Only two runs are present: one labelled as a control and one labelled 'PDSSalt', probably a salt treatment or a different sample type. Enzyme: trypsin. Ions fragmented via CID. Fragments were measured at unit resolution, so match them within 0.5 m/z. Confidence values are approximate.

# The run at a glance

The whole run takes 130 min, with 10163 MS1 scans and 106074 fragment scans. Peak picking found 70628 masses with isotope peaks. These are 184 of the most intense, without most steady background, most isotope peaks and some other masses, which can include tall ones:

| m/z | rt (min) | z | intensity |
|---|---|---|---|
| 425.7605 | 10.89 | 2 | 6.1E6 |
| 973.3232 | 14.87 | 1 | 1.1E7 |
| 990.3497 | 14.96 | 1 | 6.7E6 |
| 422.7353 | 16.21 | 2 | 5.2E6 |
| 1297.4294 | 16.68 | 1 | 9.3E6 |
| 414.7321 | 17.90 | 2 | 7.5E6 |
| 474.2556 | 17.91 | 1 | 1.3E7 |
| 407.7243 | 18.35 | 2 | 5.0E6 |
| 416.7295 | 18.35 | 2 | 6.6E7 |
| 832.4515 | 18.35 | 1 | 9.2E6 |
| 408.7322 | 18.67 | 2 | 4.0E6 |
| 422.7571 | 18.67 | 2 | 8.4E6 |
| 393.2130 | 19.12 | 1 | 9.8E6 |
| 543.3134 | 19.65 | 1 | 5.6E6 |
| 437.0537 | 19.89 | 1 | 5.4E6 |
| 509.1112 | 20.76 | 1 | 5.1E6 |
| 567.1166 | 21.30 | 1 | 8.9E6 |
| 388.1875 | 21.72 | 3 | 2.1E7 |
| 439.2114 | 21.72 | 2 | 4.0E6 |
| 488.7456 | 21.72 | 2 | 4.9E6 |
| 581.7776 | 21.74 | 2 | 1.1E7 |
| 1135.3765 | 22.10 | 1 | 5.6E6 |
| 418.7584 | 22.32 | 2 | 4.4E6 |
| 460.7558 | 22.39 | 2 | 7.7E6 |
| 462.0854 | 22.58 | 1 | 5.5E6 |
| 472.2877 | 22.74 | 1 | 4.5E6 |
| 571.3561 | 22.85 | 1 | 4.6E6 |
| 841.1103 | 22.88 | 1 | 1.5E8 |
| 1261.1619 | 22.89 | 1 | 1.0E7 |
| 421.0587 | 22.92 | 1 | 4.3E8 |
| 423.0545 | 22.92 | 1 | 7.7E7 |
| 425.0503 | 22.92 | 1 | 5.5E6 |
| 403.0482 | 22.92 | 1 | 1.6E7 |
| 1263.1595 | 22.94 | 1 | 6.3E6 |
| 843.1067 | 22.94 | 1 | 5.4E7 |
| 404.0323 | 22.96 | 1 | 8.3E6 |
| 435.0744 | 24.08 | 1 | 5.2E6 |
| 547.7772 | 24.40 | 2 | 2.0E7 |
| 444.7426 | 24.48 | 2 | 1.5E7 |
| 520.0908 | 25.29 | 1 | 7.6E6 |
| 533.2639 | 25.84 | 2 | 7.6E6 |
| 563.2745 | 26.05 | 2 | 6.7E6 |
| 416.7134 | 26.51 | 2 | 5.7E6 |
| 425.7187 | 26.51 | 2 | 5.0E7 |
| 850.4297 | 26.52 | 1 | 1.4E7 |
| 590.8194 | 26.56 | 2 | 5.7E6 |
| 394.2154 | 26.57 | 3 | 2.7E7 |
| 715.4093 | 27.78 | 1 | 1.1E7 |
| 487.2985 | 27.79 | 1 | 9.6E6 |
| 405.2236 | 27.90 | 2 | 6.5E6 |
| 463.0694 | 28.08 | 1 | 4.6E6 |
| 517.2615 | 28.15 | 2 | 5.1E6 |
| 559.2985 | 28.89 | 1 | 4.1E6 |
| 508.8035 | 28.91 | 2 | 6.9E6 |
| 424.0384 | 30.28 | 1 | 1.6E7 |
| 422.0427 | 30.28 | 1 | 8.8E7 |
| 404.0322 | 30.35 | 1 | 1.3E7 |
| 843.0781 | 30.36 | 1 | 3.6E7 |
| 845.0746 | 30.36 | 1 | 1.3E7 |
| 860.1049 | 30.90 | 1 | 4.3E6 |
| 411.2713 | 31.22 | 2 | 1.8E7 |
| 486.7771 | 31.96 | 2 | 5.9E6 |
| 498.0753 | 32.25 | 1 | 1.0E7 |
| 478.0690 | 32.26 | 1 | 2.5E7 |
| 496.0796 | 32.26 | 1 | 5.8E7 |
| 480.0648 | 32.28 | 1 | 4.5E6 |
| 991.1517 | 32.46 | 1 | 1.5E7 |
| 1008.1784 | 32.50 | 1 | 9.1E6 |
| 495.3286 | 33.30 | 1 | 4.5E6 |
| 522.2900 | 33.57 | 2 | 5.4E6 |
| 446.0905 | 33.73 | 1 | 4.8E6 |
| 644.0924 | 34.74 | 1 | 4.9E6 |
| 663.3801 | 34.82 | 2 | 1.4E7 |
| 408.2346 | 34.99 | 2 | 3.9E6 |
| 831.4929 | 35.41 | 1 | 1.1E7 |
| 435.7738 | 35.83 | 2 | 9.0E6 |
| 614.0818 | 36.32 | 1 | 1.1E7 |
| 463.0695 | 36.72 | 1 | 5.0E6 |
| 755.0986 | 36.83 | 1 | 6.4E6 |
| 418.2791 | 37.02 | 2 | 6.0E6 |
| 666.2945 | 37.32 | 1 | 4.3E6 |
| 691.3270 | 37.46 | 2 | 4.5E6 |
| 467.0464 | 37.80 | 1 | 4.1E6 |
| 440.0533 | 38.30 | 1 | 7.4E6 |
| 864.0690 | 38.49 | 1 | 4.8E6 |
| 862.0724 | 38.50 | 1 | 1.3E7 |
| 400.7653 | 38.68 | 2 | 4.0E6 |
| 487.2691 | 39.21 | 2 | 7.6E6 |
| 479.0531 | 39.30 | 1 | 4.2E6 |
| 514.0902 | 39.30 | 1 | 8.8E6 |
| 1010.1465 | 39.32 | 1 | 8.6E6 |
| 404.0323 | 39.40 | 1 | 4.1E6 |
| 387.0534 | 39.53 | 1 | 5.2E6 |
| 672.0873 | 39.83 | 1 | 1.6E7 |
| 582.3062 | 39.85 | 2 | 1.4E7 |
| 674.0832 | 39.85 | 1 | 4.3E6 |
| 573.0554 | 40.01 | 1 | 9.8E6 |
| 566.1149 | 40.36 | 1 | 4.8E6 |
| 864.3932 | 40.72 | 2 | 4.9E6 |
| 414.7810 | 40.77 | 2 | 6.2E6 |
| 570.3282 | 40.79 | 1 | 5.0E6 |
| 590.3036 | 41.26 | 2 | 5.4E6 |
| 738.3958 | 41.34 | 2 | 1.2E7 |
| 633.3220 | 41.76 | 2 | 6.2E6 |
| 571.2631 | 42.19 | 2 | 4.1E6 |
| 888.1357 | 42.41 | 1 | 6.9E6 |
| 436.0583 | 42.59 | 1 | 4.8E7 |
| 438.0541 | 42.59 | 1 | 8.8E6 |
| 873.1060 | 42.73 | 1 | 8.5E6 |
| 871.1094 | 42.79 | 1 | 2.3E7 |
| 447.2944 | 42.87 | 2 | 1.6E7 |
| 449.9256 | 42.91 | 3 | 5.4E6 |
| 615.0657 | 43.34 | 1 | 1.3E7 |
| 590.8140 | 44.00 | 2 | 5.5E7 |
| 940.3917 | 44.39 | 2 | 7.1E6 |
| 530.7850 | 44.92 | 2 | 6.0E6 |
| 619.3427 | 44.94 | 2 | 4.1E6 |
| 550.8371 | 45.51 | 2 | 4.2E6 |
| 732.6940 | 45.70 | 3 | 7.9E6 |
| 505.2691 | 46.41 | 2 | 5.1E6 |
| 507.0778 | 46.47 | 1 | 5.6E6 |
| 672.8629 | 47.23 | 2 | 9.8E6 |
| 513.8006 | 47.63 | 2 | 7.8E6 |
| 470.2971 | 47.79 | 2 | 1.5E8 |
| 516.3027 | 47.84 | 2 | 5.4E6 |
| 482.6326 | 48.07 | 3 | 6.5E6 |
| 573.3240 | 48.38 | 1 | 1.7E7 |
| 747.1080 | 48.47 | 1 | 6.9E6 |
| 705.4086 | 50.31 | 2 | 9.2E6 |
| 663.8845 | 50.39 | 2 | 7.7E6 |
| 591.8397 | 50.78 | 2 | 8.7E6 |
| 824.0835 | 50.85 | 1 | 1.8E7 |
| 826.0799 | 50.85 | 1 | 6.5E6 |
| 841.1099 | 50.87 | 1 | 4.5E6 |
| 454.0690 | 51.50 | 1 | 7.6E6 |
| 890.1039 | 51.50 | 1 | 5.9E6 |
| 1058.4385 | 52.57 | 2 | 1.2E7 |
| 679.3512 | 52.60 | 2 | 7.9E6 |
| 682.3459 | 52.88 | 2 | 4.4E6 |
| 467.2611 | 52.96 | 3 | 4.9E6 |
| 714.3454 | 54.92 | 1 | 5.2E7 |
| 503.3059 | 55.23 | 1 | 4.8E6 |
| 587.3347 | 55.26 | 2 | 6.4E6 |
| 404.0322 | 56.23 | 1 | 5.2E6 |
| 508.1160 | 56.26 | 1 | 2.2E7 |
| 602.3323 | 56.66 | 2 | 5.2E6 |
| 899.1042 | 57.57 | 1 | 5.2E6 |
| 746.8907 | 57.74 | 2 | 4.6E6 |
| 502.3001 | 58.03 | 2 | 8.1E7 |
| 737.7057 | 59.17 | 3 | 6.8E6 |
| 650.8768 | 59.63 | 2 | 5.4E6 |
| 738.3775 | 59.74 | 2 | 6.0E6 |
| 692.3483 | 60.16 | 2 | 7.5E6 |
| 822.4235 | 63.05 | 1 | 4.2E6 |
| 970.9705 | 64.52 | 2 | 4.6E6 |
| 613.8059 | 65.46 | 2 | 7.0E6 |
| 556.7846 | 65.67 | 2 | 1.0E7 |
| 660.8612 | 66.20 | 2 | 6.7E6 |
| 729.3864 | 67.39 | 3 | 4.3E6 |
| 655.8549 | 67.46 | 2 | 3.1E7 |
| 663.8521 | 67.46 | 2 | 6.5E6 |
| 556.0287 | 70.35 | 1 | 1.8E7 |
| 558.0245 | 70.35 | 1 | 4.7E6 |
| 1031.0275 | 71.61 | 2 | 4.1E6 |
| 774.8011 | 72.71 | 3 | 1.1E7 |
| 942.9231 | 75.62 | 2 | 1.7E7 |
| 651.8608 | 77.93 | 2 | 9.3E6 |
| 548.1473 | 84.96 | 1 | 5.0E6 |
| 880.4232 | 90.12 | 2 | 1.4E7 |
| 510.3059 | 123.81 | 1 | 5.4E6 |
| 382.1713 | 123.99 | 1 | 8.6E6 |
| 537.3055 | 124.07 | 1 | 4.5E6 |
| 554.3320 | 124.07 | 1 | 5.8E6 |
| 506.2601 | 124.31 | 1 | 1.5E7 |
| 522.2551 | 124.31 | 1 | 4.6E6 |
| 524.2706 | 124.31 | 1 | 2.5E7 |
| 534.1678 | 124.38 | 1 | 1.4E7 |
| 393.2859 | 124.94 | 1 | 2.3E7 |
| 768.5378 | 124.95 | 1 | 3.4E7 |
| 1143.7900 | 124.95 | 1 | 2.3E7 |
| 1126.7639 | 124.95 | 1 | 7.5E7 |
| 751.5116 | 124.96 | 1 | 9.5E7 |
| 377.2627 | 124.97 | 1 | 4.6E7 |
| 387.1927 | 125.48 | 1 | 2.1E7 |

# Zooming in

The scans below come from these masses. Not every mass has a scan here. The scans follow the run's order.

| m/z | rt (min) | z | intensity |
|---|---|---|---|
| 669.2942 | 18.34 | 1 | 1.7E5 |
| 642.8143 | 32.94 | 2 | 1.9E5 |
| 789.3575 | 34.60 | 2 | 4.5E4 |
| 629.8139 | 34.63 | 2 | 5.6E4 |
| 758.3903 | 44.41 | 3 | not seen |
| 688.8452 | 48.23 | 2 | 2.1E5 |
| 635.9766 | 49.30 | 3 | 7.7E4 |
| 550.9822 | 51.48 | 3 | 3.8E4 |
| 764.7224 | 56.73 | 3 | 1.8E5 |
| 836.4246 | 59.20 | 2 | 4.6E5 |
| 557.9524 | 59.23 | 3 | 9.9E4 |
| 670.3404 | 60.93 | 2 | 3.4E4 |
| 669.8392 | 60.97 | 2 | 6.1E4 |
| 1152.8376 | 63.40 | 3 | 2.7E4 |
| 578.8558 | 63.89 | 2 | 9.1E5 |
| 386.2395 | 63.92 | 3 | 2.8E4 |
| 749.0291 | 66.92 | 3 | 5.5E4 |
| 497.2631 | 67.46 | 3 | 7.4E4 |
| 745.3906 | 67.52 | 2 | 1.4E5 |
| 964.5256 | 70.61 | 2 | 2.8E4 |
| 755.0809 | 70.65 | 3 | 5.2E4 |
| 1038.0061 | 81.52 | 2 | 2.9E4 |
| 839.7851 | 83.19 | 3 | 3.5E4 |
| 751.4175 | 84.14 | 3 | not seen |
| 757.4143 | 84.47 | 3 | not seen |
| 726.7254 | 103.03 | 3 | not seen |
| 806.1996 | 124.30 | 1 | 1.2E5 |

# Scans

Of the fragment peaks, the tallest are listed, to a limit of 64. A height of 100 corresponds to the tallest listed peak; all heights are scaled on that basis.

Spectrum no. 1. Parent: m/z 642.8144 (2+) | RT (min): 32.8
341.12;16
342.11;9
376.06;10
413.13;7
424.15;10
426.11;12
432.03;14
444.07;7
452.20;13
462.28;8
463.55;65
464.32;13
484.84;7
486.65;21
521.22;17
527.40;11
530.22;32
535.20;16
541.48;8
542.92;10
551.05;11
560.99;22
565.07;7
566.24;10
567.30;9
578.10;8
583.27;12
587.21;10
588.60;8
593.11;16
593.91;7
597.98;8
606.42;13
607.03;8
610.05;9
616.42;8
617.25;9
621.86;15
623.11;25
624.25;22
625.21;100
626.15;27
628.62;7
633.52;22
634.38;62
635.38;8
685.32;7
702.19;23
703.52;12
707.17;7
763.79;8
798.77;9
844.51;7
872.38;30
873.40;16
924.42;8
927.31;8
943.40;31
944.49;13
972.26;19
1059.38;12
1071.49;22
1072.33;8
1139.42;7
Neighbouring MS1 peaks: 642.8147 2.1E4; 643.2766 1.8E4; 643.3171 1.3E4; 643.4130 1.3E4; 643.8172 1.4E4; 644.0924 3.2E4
Assigned peaks: 413.13 is b4 | 424.15 is y3 | 452.20 is b5-H2O | 566.24 is b6-NH3 | 583.27 is b6 | 587.21 is y4 | 685.32 is y5-NH3 | 702.19 is y5 | 844.51 is b8-NH3 | 872.38 is y7 | 873.40 is y7 isotope | 943.40 is y8 | 944.49 is y8 isotope | 1071.49 is y9 | 1072.33 is y9 isotope
ID: VNQAGIDYYNK (99%)

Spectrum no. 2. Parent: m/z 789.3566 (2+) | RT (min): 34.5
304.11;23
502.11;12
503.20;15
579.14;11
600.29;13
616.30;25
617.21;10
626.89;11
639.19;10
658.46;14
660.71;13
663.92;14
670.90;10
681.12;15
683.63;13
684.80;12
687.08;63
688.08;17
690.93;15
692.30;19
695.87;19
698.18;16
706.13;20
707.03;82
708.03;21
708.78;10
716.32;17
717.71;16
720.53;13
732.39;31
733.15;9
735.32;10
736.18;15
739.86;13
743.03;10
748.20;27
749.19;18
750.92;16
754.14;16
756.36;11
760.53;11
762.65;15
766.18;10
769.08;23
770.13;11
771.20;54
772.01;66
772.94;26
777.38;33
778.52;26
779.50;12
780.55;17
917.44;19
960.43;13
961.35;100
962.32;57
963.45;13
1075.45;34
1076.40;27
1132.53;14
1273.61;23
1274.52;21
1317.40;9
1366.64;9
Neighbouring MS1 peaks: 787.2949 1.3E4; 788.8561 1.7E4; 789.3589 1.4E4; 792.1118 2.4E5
Assigned peaks: 304.11 is y2 | 502.11 is b4 | 503.20 is y4-NH3 | 616.30 is b5 | 617.21 is b5 isotope | 732.39 is y12²⁺ | 777.38 is y6 | 961.35 is y8 | 962.32 is y8 isotope | 1075.45 is y9 | 1076.40 is y9 isotope | 1273.61 is b11 | 1274.52 is b11 isotope | 1366.64 is y11
ID: LPYQNPSPC(cam)TDER via the M+1 peak (98%)

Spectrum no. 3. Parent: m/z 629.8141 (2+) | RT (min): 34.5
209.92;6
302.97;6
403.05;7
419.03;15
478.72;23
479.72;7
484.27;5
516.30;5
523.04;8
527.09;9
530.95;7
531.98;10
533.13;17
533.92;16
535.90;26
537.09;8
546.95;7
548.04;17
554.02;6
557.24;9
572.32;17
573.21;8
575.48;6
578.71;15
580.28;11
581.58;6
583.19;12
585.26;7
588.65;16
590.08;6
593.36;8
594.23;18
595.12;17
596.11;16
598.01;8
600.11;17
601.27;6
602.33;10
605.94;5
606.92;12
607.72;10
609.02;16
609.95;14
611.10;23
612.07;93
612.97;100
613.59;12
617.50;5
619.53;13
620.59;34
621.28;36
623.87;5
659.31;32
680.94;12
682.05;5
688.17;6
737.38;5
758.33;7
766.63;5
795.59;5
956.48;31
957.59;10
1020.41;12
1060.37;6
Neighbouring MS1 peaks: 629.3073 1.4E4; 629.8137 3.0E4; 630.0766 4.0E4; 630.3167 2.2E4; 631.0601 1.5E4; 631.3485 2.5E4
Assigned peaks: 302.97 is b3 | 478.72 is y9²⁺ | 484.27 is b5-NH3 | 535.90 is y10²⁺ | 583.19 is b6-NH3 | 585.26 is y5-NH3 | 600.11 is b6 | 602.33 is y5 | 620.59 is parent-H2O²⁺ | 659.31 is y6 | 758.33 is y7 | 956.48 is y9 | 957.59 is y9 isotope
ID: GMNPTVGDQAIR (99%)

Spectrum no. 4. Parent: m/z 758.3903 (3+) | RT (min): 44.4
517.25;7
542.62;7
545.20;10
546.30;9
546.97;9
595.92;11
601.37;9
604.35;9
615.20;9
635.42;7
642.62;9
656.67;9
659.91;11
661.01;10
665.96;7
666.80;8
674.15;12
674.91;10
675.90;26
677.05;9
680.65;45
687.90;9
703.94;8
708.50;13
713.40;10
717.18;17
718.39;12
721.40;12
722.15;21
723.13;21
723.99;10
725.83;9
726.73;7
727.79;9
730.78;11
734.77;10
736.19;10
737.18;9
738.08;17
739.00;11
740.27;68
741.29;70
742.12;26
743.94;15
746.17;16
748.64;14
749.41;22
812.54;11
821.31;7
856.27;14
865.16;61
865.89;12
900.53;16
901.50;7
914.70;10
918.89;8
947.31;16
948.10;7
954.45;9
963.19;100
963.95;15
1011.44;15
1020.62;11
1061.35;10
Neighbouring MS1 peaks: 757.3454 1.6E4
Assigned peaks: 517.25 is a5 | 545.20 is y5 or b5 | 601.37 is b11²⁺ | 674.15 is y6 | 680.65 is y19³⁺ | 713.40 is b7 | 743.94 is b14²⁺ | 865.16 is y16²⁺ or b16²⁺ | 900.53 is y8 or b17²⁺ | 914.70 is y17²⁺ | 963.19 is y18²⁺
ID: YANPVPAHVDHTAILEAPETK (99%)

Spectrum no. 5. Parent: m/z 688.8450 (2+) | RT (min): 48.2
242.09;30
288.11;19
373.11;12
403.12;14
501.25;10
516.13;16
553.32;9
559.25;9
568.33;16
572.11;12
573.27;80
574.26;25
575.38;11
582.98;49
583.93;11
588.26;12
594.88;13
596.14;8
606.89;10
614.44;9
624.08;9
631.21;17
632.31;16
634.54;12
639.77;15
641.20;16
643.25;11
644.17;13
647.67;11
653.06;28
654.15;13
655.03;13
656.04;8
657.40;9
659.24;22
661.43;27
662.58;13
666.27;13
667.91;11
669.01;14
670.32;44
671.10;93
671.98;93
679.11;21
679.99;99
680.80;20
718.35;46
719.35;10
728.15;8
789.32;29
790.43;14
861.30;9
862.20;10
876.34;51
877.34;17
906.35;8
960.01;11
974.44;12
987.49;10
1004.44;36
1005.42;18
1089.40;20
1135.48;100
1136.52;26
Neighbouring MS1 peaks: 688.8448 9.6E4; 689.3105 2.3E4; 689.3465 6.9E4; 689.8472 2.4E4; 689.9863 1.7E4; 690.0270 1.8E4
Assigned peaks: 242.09 is b2 | 288.11 is y2 | 373.11 is b3 | 403.12 is y3 | 501.25 is b4 | 516.13 is y4 | 568.33 is y10²⁺ | 588.26 is b5 | 631.21 is y5 | 641.20 is b6-H2O | 659.24 is b6 | 679.99 is parent-H2O²⁺ | 718.35 is y6 | 719.35 is y6 isotope | 789.32 is y7 | 790.43 is y7 isotope | 861.30 is b8 | 876.34 is y8 | 877.34 is y8 isotope | 974.44 is b9 | 1004.44 is y9 | 1005.42 is y9 isotope | 1089.40 is b10 | 1135.48 is y10 | 1136.52 is y10 isotope
ID: LQMQSASDLDLR (99%)

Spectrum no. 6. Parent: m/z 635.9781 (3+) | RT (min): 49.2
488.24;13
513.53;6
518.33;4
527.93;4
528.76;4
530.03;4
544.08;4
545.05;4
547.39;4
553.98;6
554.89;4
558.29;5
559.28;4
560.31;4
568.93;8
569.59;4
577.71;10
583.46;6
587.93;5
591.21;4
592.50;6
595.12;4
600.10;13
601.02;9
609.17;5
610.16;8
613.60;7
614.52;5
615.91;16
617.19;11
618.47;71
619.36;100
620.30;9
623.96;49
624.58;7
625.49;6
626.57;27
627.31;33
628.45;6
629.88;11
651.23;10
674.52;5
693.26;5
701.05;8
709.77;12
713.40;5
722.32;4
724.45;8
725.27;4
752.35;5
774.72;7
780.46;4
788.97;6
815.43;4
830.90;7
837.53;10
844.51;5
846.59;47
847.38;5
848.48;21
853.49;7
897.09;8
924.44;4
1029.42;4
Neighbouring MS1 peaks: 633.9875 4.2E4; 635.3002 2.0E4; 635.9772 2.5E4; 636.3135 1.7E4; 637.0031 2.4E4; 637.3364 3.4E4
Assigned peaks: 488.24 is y4 | 577.71 is b11²⁺ | 617.19 is b6 | 619.36 is b12-H2O²⁺ | 629.88 is parent-H2O³⁺ | 651.23 is y5 | 701.05 is b13-H2O²⁺ | 709.77 is b13²⁺ | 724.45 is y13²⁺ | 752.35 is y6 | 837.53 is y15-H2O²⁺ | 846.59 is y15²⁺ | 853.49 is y7 | 924.44 is y8
ID: LTDEASDHIATTYAELR (99%)

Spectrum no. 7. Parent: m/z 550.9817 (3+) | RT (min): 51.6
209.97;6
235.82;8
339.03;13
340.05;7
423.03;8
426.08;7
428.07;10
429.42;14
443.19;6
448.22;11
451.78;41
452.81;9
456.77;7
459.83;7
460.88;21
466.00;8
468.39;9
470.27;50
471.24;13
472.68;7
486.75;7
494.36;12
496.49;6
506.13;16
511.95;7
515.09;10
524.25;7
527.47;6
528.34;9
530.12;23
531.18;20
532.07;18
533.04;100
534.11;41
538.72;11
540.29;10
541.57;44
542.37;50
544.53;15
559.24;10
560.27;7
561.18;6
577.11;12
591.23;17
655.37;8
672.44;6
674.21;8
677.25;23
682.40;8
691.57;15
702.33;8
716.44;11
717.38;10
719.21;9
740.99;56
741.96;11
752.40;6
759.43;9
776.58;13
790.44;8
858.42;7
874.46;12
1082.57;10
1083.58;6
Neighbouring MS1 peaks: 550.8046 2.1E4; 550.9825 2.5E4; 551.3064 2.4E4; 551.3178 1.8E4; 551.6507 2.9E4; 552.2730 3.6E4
Assigned peaks: 235.82 is y4²⁺ | 468.39 is b9²⁺ | 470.27 is y4 | 471.24 is y4 isotope | 533.04 is b10-H2O²⁺ | 541.57 is b10²⁺ | 577.11 is y10²⁺ | 591.23 is b11²⁺ | 682.40 is y12-H2O²⁺ | 691.57 is y12²⁺ | 716.44 is y6 | 740.99 is y13²⁺ | 776.58 is y14²⁺ | 1082.57 is b10 | 1083.58 is b10 isotope
ID: VAVQTEHGLFVPVVR (99%)

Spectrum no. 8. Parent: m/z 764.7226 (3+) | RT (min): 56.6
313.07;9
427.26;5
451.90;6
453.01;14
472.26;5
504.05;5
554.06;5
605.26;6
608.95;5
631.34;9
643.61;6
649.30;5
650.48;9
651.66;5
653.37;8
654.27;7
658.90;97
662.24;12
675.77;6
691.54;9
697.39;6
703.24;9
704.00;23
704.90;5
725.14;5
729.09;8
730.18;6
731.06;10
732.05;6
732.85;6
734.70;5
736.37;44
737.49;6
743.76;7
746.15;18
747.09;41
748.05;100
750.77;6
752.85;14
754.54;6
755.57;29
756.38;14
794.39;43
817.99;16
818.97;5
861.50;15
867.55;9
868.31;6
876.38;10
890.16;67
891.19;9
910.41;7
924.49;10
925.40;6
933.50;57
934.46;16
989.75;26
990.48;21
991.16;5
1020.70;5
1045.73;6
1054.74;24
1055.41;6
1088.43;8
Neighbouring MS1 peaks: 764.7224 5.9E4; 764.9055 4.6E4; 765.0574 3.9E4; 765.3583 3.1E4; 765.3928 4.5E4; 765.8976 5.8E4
Assigned peaks: 427.26 is b4 | 704.00 is y13²⁺ | 817.99 is y15²⁺ | 890.16 is y17²⁺ | 924.49 is y18-H2O²⁺ | 933.50 is y18²⁺ | 990.48 is y19²⁺ | 1054.74 is y20²⁺
ID: ALELSGSDLGGC(cam)NLYVAEAKPK (90%)

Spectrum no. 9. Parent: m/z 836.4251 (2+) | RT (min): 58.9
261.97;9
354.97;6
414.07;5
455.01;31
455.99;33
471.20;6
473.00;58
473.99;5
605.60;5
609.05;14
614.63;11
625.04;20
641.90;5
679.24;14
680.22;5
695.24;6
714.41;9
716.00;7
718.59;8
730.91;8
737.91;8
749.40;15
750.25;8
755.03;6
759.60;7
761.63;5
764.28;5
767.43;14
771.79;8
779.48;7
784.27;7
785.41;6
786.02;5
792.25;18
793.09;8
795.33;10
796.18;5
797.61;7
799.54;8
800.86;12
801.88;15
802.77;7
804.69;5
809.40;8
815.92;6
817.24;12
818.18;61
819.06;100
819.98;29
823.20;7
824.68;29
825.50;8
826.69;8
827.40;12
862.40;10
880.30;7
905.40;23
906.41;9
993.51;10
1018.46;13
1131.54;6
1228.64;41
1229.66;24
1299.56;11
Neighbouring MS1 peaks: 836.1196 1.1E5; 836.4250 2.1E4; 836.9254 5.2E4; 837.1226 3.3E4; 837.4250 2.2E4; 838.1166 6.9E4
Assigned peaks: 354.97 is b3-H2O | 679.24 is y6 | 680.22 is y6 isotope | 714.41 is y13²⁺ | 749.40 is b7-H2O | 750.25 is b7-H2O isotope | 767.43 is b7 | 771.79 is y14²⁺ | 792.25 is y7 | 793.09 is y7 isotope | 827.40 is parent-H2O²⁺ | 862.40 is b8-H2O | 880.30 is b8 | 905.40 is y8 | 906.41 is y8 isotope | 993.51 is b9 | 1018.46 is y9 | 1131.54 is y10 | 1228.64 is y11 | 1229.66 is y11 isotope | 1299.56 is y12
ID: EDQAPLILIQDSDSK (99%)

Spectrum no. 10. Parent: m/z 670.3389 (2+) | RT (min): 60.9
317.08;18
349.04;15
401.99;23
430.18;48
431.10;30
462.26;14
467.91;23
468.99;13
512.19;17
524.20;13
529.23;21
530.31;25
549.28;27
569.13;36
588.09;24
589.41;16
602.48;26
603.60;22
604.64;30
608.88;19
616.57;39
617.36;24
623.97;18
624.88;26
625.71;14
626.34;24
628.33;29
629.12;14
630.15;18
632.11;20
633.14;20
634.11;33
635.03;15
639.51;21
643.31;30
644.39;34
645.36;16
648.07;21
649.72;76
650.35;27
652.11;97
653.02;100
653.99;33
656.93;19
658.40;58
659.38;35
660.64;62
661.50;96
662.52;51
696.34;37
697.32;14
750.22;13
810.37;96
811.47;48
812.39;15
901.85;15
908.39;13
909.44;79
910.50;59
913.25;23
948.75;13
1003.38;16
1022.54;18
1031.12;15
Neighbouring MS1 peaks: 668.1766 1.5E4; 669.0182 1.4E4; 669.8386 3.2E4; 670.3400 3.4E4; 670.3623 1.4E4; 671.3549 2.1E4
Assigned peaks: 317.08 is b3 | 349.04 is y3 or y6²⁺ | 430.18 is b4 | 462.26 is y4 | 512.19 is b5-NH3 | 529.23 is b5 | 549.28 is y5 | 626.34 is b6-NH3 | 643.31 is b6 | 660.64 is parent-H2O²⁺ | 696.34 is y6 | 697.32 is y6 isotope | 810.37 is y7 | 811.47 is y7 isotope | 909.44 is y8 | 1022.54 is y9
ID: MANLVNFSLDSK via the M+1 peak (99%)

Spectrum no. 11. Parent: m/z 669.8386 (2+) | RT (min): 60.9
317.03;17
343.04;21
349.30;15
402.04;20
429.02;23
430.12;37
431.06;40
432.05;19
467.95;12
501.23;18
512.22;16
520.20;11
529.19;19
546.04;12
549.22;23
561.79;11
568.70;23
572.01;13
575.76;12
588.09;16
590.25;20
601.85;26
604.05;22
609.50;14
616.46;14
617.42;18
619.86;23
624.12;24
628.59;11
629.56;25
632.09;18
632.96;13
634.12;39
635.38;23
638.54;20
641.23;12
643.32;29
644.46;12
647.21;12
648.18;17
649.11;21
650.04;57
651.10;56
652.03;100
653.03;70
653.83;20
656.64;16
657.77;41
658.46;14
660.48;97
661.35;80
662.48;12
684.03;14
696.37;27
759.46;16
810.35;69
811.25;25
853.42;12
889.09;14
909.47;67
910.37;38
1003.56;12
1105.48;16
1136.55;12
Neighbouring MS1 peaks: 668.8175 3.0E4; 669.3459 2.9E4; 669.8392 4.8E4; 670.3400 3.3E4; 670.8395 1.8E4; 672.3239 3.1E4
Assigned peaks: 317.03 is b3 | 430.12 is b4 | 501.23 is a5 | 512.22 is b5-NH3 | 529.19 is b5 | 549.22 is y5 | 643.32 is b6 | 644.46 is b6 isotope | 660.48 is parent-H2O²⁺ | 696.37 is y6 | 810.35 is y7 | 811.25 is y7 isotope | 909.47 is y8 | 910.37 is y8 isotope | 1105.48 is b10 | 1136.55 is y10
ID: MANLVNFSLDSK (99%)

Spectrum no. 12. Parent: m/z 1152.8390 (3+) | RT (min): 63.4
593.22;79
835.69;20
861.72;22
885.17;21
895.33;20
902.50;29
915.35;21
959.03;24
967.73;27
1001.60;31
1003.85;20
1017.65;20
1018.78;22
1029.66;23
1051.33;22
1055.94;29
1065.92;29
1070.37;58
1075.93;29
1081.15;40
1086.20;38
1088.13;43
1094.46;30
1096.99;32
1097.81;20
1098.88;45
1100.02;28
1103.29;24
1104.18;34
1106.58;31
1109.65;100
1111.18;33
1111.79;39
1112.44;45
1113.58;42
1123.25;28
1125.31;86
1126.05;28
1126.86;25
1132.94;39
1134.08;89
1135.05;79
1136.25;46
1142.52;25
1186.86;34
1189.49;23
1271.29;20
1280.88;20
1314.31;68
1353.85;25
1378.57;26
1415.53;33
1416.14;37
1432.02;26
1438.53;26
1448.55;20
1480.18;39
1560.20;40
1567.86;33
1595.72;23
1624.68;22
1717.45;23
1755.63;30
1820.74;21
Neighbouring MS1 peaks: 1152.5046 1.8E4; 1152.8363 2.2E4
Assigned peaks: 902.50 is y8 | 959.03 is y18²⁺ | 1017.65 is y9 | 1065.92 is y20²⁺ | 1415.53 is y27²⁺ | 1438.53 is b14 | 1567.86 is b31²⁺
ID: AEPAEEPANDDGELTASGEEEEPADPNALANFR via the M+1 peak (90%)

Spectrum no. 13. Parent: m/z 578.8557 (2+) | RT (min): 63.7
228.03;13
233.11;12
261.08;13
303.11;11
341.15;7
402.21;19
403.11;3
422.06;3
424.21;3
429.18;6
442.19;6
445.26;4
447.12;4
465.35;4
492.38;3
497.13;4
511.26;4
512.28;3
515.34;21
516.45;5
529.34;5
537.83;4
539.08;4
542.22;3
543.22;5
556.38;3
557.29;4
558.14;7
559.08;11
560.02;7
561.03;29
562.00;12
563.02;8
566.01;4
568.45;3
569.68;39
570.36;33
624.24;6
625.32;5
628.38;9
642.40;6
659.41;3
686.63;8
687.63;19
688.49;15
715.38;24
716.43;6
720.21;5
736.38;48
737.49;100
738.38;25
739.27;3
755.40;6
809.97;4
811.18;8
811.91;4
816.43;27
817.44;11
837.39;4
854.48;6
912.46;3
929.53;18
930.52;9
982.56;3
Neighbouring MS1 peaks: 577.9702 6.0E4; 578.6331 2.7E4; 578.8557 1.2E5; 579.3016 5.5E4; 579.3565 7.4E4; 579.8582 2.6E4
Assigned peaks: 228.03 is b2 | 303.11 is y2 | 341.15 is b3 | 402.21 is y3 | 403.11 is y3 isotope | 424.21 is b4-H2O | 442.19 is b4 | 465.35 is y8²⁺ | 511.26 is b5-H2O | 515.34 is y4 | 516.45 is y4 isotope | 529.34 is b5 | 569.68 is parent-H2O²⁺ | 624.24 is b6-H2O | 628.38 is y5 | 642.40 is b6 | 715.38 is y6 | 716.43 is y6 isotope | 737.49 is b7-H2O | 755.40 is b7 | 816.43 is y7 | 817.44 is y7 isotope | 837.39 is b8-NH3 | 854.48 is b8 | 912.46 is y8-NH3 | 929.53 is y8 | 930.52 is y8 isotope | 982.56 is b9
ID: LNLTSILVQR (99%)

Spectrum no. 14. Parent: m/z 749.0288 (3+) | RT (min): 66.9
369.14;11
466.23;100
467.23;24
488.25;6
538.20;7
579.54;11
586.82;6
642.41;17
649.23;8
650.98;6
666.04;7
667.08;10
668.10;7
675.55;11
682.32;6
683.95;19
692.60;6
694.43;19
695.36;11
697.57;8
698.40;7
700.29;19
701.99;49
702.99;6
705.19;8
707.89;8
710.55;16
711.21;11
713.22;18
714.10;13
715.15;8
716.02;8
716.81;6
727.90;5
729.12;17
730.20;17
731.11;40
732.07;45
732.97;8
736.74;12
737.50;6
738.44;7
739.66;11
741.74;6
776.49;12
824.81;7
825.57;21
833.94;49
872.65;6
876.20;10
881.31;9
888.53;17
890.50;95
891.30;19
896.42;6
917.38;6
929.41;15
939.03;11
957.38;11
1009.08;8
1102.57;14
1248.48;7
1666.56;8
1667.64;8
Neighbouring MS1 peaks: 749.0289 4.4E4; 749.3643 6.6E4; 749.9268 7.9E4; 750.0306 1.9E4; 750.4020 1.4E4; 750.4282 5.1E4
Assigned peaks: 369.14 is y3 | 466.23 is y4 | 538.20 is b7-H2O | 579.54 is y5 | 675.55 is b14²⁺ | 692.60 is y13-H2O²⁺ | 694.43 is y6 | 695.36 is y6 isotope | 711.21 is b15²⁺ | 776.49 is b16²⁺ | 824.81 is b17-H2O²⁺ | 825.57 is y7 | 833.94 is b17²⁺ | 881.31 is y16²⁺ or b18-H2O²⁺ | 890.50 is b18²⁺ | 896.42 is y8 | 929.41 is a10 | 939.03 is b19²⁺ | 957.38 is b10 | 1248.48 is b13 | 1666.56 is b17 | 1667.64 is b17 isotope
ID: VGEGAAAQC(cam)ISGFTAMDIPPPR (90%)

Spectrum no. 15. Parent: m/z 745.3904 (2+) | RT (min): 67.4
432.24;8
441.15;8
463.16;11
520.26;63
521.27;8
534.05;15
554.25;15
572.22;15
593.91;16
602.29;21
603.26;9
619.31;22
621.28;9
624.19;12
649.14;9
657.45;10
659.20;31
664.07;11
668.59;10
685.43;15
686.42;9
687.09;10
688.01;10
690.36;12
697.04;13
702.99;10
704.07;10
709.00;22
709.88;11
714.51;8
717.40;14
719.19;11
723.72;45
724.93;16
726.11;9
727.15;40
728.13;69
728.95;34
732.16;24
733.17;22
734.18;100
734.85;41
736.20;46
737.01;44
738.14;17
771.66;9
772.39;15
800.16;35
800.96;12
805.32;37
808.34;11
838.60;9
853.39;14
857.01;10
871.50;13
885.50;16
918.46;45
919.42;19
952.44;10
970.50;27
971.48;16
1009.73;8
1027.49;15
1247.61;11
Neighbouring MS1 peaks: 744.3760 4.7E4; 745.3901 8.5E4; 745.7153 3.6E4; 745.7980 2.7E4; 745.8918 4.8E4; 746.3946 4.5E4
Assigned peaks: 441.15 is b4-H2O | 463.16 is y4 | 520.26 is y5 | 521.27 is y5 isotope | 554.25 is b5-H2O | 572.22 is b5 | 602.29 is y6-NH3 | 603.26 is y6-NH3 isotope | 619.31 is y6 | 657.45 is a6 | 685.43 is b6 | 686.42 is b6 isotope | 690.36 is y7 | 736.20 is parent-H2O²⁺ | 772.39 is a7 | 805.32 is y8 | 853.39 is b8-H2O | 871.50 is b8 | 918.46 is y9 | 919.42 is y9 isotope | 952.44 is b9-H2O | 970.50 is b9 | 971.48 is b9 isotope | 1027.49 is b10 | 1247.61 is y12
ID: EITDILDAVGNTTK (65%) or EITDLLDAVGNTTK (30%)
Leucine and isoleucine cannot be told apart here.

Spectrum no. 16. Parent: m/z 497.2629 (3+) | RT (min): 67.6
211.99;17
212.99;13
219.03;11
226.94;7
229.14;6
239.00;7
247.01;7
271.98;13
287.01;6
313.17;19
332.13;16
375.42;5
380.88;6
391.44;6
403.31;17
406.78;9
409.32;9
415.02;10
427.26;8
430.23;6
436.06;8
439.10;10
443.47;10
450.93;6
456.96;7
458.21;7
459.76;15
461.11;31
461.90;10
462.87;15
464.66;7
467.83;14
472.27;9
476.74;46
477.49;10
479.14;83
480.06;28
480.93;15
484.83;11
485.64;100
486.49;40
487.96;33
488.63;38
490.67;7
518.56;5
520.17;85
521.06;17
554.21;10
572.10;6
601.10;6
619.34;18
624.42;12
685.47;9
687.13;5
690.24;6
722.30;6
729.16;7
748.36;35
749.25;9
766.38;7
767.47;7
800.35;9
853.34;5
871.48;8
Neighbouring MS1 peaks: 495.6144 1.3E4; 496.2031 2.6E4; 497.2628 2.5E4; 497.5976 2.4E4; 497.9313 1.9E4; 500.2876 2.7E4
Assigned peaks: 332.13 is y3-NH3 | 403.31 is y8²⁺ | 427.26 is b8-H2O²⁺ | 436.06 is b8²⁺ | 459.76 is y9²⁺ | 476.74 is b9-H2O²⁺ | 485.64 is b9²⁺ | 520.17 is y5 | 521.06 is y5 isotope | 554.21 is b5-H2O | 572.10 is b5 | 619.34 is y6 | 624.42 is y12²⁺ | 685.47 is b6 | 690.24 is y7 | 800.35 is b7 | 853.34 is b8-H2O | 871.48 is b8
ID: EITDILDAVGNTTK (65%) or EITDLLDAVGNTTK (30%)
Leucine and isoleucine cannot be told apart here.

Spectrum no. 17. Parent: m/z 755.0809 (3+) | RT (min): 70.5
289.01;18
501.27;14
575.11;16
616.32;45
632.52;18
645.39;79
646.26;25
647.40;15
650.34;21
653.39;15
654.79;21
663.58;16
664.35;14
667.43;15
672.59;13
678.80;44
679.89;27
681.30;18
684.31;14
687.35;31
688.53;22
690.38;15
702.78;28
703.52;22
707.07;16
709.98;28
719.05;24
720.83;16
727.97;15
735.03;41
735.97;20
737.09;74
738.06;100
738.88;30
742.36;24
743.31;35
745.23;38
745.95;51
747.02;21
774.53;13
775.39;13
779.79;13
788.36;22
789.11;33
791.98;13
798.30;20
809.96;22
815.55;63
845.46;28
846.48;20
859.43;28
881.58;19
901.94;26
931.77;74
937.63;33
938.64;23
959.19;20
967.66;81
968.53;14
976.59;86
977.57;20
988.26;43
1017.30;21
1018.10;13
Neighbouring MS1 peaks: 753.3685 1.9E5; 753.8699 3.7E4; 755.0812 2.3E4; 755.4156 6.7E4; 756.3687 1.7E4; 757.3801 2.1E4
Assigned peaks: 289.01 is y2 | 501.27 is y4 | 616.32 is y5 | 650.34 is b7 | 667.43 is b14²⁺ | 687.35 is y6 | 702.78 is b15²⁺ | 788.36 is y7 | 789.11 is b17²⁺ | 815.55 is b18-H2O²⁺ | 859.43 is y8 | 931.77 is b20²⁺ | 937.63 is b10 | 938.64 is b10 isotope | 976.59 is y20²⁺ | 988.26 is b21²⁺
ID: VLVPVAAGTEPVEAAATADVLNR (99%)

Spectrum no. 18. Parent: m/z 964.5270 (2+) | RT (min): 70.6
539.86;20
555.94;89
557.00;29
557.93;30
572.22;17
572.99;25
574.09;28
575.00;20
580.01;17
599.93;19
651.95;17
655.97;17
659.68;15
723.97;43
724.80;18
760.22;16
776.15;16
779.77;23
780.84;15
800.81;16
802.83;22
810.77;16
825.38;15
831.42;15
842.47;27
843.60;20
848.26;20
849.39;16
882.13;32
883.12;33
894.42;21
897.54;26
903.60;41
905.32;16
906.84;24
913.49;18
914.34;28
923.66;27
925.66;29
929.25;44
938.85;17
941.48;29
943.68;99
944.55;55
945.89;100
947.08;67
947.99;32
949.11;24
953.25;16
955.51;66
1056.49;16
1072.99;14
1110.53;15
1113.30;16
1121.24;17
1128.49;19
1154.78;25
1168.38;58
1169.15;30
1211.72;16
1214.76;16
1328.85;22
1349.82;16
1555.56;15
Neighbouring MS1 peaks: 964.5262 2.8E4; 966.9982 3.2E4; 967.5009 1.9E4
Assigned peaks: 572.22 is a6 | 825.38 is y7-NH3 | 842.47 is y7 | 943.68 is y8 | 944.55 is y8 isotope | 955.51 is parent-H2O²⁺ | 1056.49 is y9 | 1214.76 is y11 | 1328.85 is y13
ID: QIGMVAGGTGITPMLQVVR (90%)

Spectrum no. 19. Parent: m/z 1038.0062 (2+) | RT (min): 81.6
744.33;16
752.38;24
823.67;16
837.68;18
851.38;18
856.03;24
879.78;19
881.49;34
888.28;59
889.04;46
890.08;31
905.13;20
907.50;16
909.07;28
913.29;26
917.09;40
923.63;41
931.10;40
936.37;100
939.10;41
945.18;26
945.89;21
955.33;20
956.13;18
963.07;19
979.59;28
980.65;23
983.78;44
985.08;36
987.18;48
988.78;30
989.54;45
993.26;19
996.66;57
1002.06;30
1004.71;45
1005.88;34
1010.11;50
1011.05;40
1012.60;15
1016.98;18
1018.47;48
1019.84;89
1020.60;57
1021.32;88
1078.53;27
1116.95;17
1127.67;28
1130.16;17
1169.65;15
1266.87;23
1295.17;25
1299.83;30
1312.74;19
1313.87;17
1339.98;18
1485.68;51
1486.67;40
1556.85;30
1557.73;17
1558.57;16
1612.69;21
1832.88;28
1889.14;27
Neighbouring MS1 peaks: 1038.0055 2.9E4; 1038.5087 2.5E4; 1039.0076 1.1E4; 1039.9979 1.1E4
Assigned peaks: 744.33 is b7-H2O | 752.38 is y7 | 823.67 is y8 | 917.09 is y17²⁺ | 936.37 is y9 | 945.18 is b17²⁺ | 1485.68 is y14 | 1486.67 is y14 isotope | 1556.85 is y15 | 1557.73 is y15 isotope | 1832.88 is y17 | 1889.14 is b17
ID: NQYLAGDEFTLADLSHLPA (99%)

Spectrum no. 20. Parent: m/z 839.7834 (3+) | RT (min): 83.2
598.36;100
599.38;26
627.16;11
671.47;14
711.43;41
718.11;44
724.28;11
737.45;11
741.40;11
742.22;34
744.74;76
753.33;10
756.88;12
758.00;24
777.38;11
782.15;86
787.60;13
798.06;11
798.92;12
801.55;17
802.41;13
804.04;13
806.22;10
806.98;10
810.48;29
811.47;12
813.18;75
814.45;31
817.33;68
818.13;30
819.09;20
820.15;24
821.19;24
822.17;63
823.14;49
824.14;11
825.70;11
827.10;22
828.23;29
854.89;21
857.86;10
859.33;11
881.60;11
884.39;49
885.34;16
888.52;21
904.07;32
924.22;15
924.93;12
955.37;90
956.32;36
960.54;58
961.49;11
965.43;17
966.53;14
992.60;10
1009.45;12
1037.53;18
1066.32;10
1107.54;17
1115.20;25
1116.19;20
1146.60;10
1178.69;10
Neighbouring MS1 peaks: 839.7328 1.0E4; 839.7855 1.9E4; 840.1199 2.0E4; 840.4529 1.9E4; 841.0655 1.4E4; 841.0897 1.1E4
Assigned peaks: 598.36 is y5 | 599.38 is y5 isotope | 711.43 is y6 | 718.11 is y14²⁺ | 724.28 is b9-H2O | 742.22 is b9 | 782.15 is y15²⁺ | 810.48 is y7 | 811.47 is y7 isotope | 817.33 is y16²⁺ | 881.60 is y8 | 884.39 is b11 | 885.34 is b11 isotope | 888.52 is y18²⁺ | 904.07 is b21²⁺ | 924.22 is y19²⁺ | 955.37 is b12 | 956.32 is b12 isotope | 960.54 is b22²⁺ | 992.60 is y9-NH3 | 1009.45 is y9 or b23²⁺ | 1066.32 is y23²⁺ | 1115.20 is b25²⁺
ID: (ac)-ADSAAAAAAAAAQPATVGQAVIPLVNR (90%)

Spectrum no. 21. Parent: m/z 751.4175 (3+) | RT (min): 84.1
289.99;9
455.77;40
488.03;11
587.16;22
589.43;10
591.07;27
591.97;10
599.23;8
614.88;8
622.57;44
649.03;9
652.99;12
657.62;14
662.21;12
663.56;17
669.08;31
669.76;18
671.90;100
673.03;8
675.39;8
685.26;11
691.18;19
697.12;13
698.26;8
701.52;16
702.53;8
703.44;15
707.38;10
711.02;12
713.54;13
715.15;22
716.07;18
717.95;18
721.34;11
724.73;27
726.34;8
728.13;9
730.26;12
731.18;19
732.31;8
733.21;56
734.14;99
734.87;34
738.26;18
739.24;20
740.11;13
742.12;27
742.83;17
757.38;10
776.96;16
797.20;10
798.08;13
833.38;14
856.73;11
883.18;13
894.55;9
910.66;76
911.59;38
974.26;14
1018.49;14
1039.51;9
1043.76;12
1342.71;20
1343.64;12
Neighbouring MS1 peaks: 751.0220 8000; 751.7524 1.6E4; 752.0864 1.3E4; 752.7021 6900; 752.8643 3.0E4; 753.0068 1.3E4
Assigned peaks: 455.77 is y8²⁺ | 587.16 is y5 or b12²⁺ | 622.57 is b13²⁺ | 662.21 is b7 | 671.90 is b14²⁺ | 733.21 is b8 | 776.96 is b16²⁺ | 833.38 is b17²⁺ | 883.18 is b18²⁺ | 910.66 is y8 | 911.59 is y8 isotope | 1018.49 is y20²⁺ | 1039.51 is b21²⁺ | 1342.71 is b14 | 1343.64 is b14 isotope
ID: DTAFGAVASHSQAVPILVSLLR (90%)

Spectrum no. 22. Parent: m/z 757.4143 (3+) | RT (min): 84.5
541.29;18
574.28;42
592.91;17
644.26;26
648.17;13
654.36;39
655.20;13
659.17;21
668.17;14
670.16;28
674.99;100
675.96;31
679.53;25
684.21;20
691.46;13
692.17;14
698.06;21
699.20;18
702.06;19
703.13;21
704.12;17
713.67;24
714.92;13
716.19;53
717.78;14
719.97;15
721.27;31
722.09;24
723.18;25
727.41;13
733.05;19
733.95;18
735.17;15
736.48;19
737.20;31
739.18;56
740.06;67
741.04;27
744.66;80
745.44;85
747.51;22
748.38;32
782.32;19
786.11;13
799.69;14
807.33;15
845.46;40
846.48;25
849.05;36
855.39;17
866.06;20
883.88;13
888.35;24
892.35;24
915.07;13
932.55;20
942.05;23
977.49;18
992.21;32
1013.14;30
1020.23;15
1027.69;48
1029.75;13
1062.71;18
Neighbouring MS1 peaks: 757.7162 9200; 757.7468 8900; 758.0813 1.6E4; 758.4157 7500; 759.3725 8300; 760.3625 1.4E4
Assigned peaks: 541.29 is b5 | 574.28 is y6 | 654.36 is b6 | 655.20 is b6 isotope | 744.66 is y15²⁺ | 782.32 is b7 | 845.46 is y9 | 846.48 is y9 isotope | 849.05 is b16²⁺ | 915.07 is y18²⁺ | 932.55 is y10 | 977.49 is b19²⁺ | 1013.14 is b20²⁺ | 1062.71 is b21²⁺
ID: LTNIVLQQLEDASGDVSGLAVK (90%)

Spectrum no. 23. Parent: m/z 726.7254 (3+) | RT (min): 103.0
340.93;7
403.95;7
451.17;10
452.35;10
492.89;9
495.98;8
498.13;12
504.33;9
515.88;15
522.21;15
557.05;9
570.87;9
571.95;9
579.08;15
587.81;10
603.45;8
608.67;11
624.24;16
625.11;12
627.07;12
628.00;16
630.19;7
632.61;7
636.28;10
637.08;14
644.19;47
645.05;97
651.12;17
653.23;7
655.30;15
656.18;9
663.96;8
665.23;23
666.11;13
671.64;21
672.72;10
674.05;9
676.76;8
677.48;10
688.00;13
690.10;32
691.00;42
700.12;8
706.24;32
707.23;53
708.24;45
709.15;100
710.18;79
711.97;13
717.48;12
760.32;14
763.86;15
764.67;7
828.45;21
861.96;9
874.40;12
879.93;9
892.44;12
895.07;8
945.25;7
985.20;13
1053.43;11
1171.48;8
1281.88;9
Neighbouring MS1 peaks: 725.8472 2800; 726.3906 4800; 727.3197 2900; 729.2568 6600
Assigned peaks: 451.17 is y3 | 504.33 is b4 | 522.21 is y4 | 603.45 is b5 | 624.24 is y11²⁺ | 651.12 is y5 | 707.23 is b13²⁺ | 763.86 is b14²⁺ | 828.45 is b15²⁺ or y15-H2O²⁺ | 874.40 is y8-H2O | 892.44 is y8
ID: FNEIVTNLLLQGALEAFER via the M+1 peak (90%)

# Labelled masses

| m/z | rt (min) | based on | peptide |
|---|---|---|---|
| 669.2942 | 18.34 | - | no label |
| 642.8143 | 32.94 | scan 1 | VNQAGIDYYNK |
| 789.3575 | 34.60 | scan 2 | LPYQNPSPC(cam)TDER via the M+1 peak |
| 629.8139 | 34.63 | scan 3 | GMNPTVGDQAIR |
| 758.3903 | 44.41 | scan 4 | YANPVPAHVDHTAILEAPETK |
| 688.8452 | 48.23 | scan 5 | LQMQSASDLDLR |
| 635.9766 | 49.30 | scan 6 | LTDEASDHIATTYAELR |
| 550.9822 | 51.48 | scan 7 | VAVQTEHGLFVPVVR |
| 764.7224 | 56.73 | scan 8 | ALELSGSDLGGC(cam)NLYVAEAKPK |
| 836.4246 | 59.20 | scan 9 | EDQAPLILIQDSDSK |
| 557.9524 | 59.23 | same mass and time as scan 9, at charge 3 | EDQAPLILIQDSDSK |
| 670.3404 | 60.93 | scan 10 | MANLVNFSLDSK via the M+1 peak |
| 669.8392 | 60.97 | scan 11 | MANLVNFSLDSK |
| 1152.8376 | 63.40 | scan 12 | AEPAEEPANDDGELTASGEEEEPADPNALANFR via the M+1 peak |
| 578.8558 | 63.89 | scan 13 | LNLTSILVQR |
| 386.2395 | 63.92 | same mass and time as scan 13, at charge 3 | LNLTSILVQR |
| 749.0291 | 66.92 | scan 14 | VGEGAAAQC(cam)ISGFTAMDIPPPR |
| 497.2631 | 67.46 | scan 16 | EITDILDAVGNTTK (I or L uncertain) |
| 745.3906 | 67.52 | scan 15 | EITDILDAVGNTTK (I or L uncertain) |
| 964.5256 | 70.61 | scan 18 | QIGMVAGGTGITPMLQVVR |
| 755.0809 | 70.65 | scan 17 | VLVPVAAGTEPVEAAATADVLNR |
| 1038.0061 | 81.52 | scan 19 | NQYLAGDEFTLADLSHLPA |
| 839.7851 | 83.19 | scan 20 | (ac)-ADSAAAAAAAAAQPATVGQAVIPLVNR |
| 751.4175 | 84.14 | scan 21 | DTAFGAVASHSQAVPILVSLLR |
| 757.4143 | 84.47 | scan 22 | LTNIVLQQLEDASGDVSGLAVK |
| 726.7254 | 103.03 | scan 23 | FNEIVTNLLLQGALEAFER via the M+1 peak |
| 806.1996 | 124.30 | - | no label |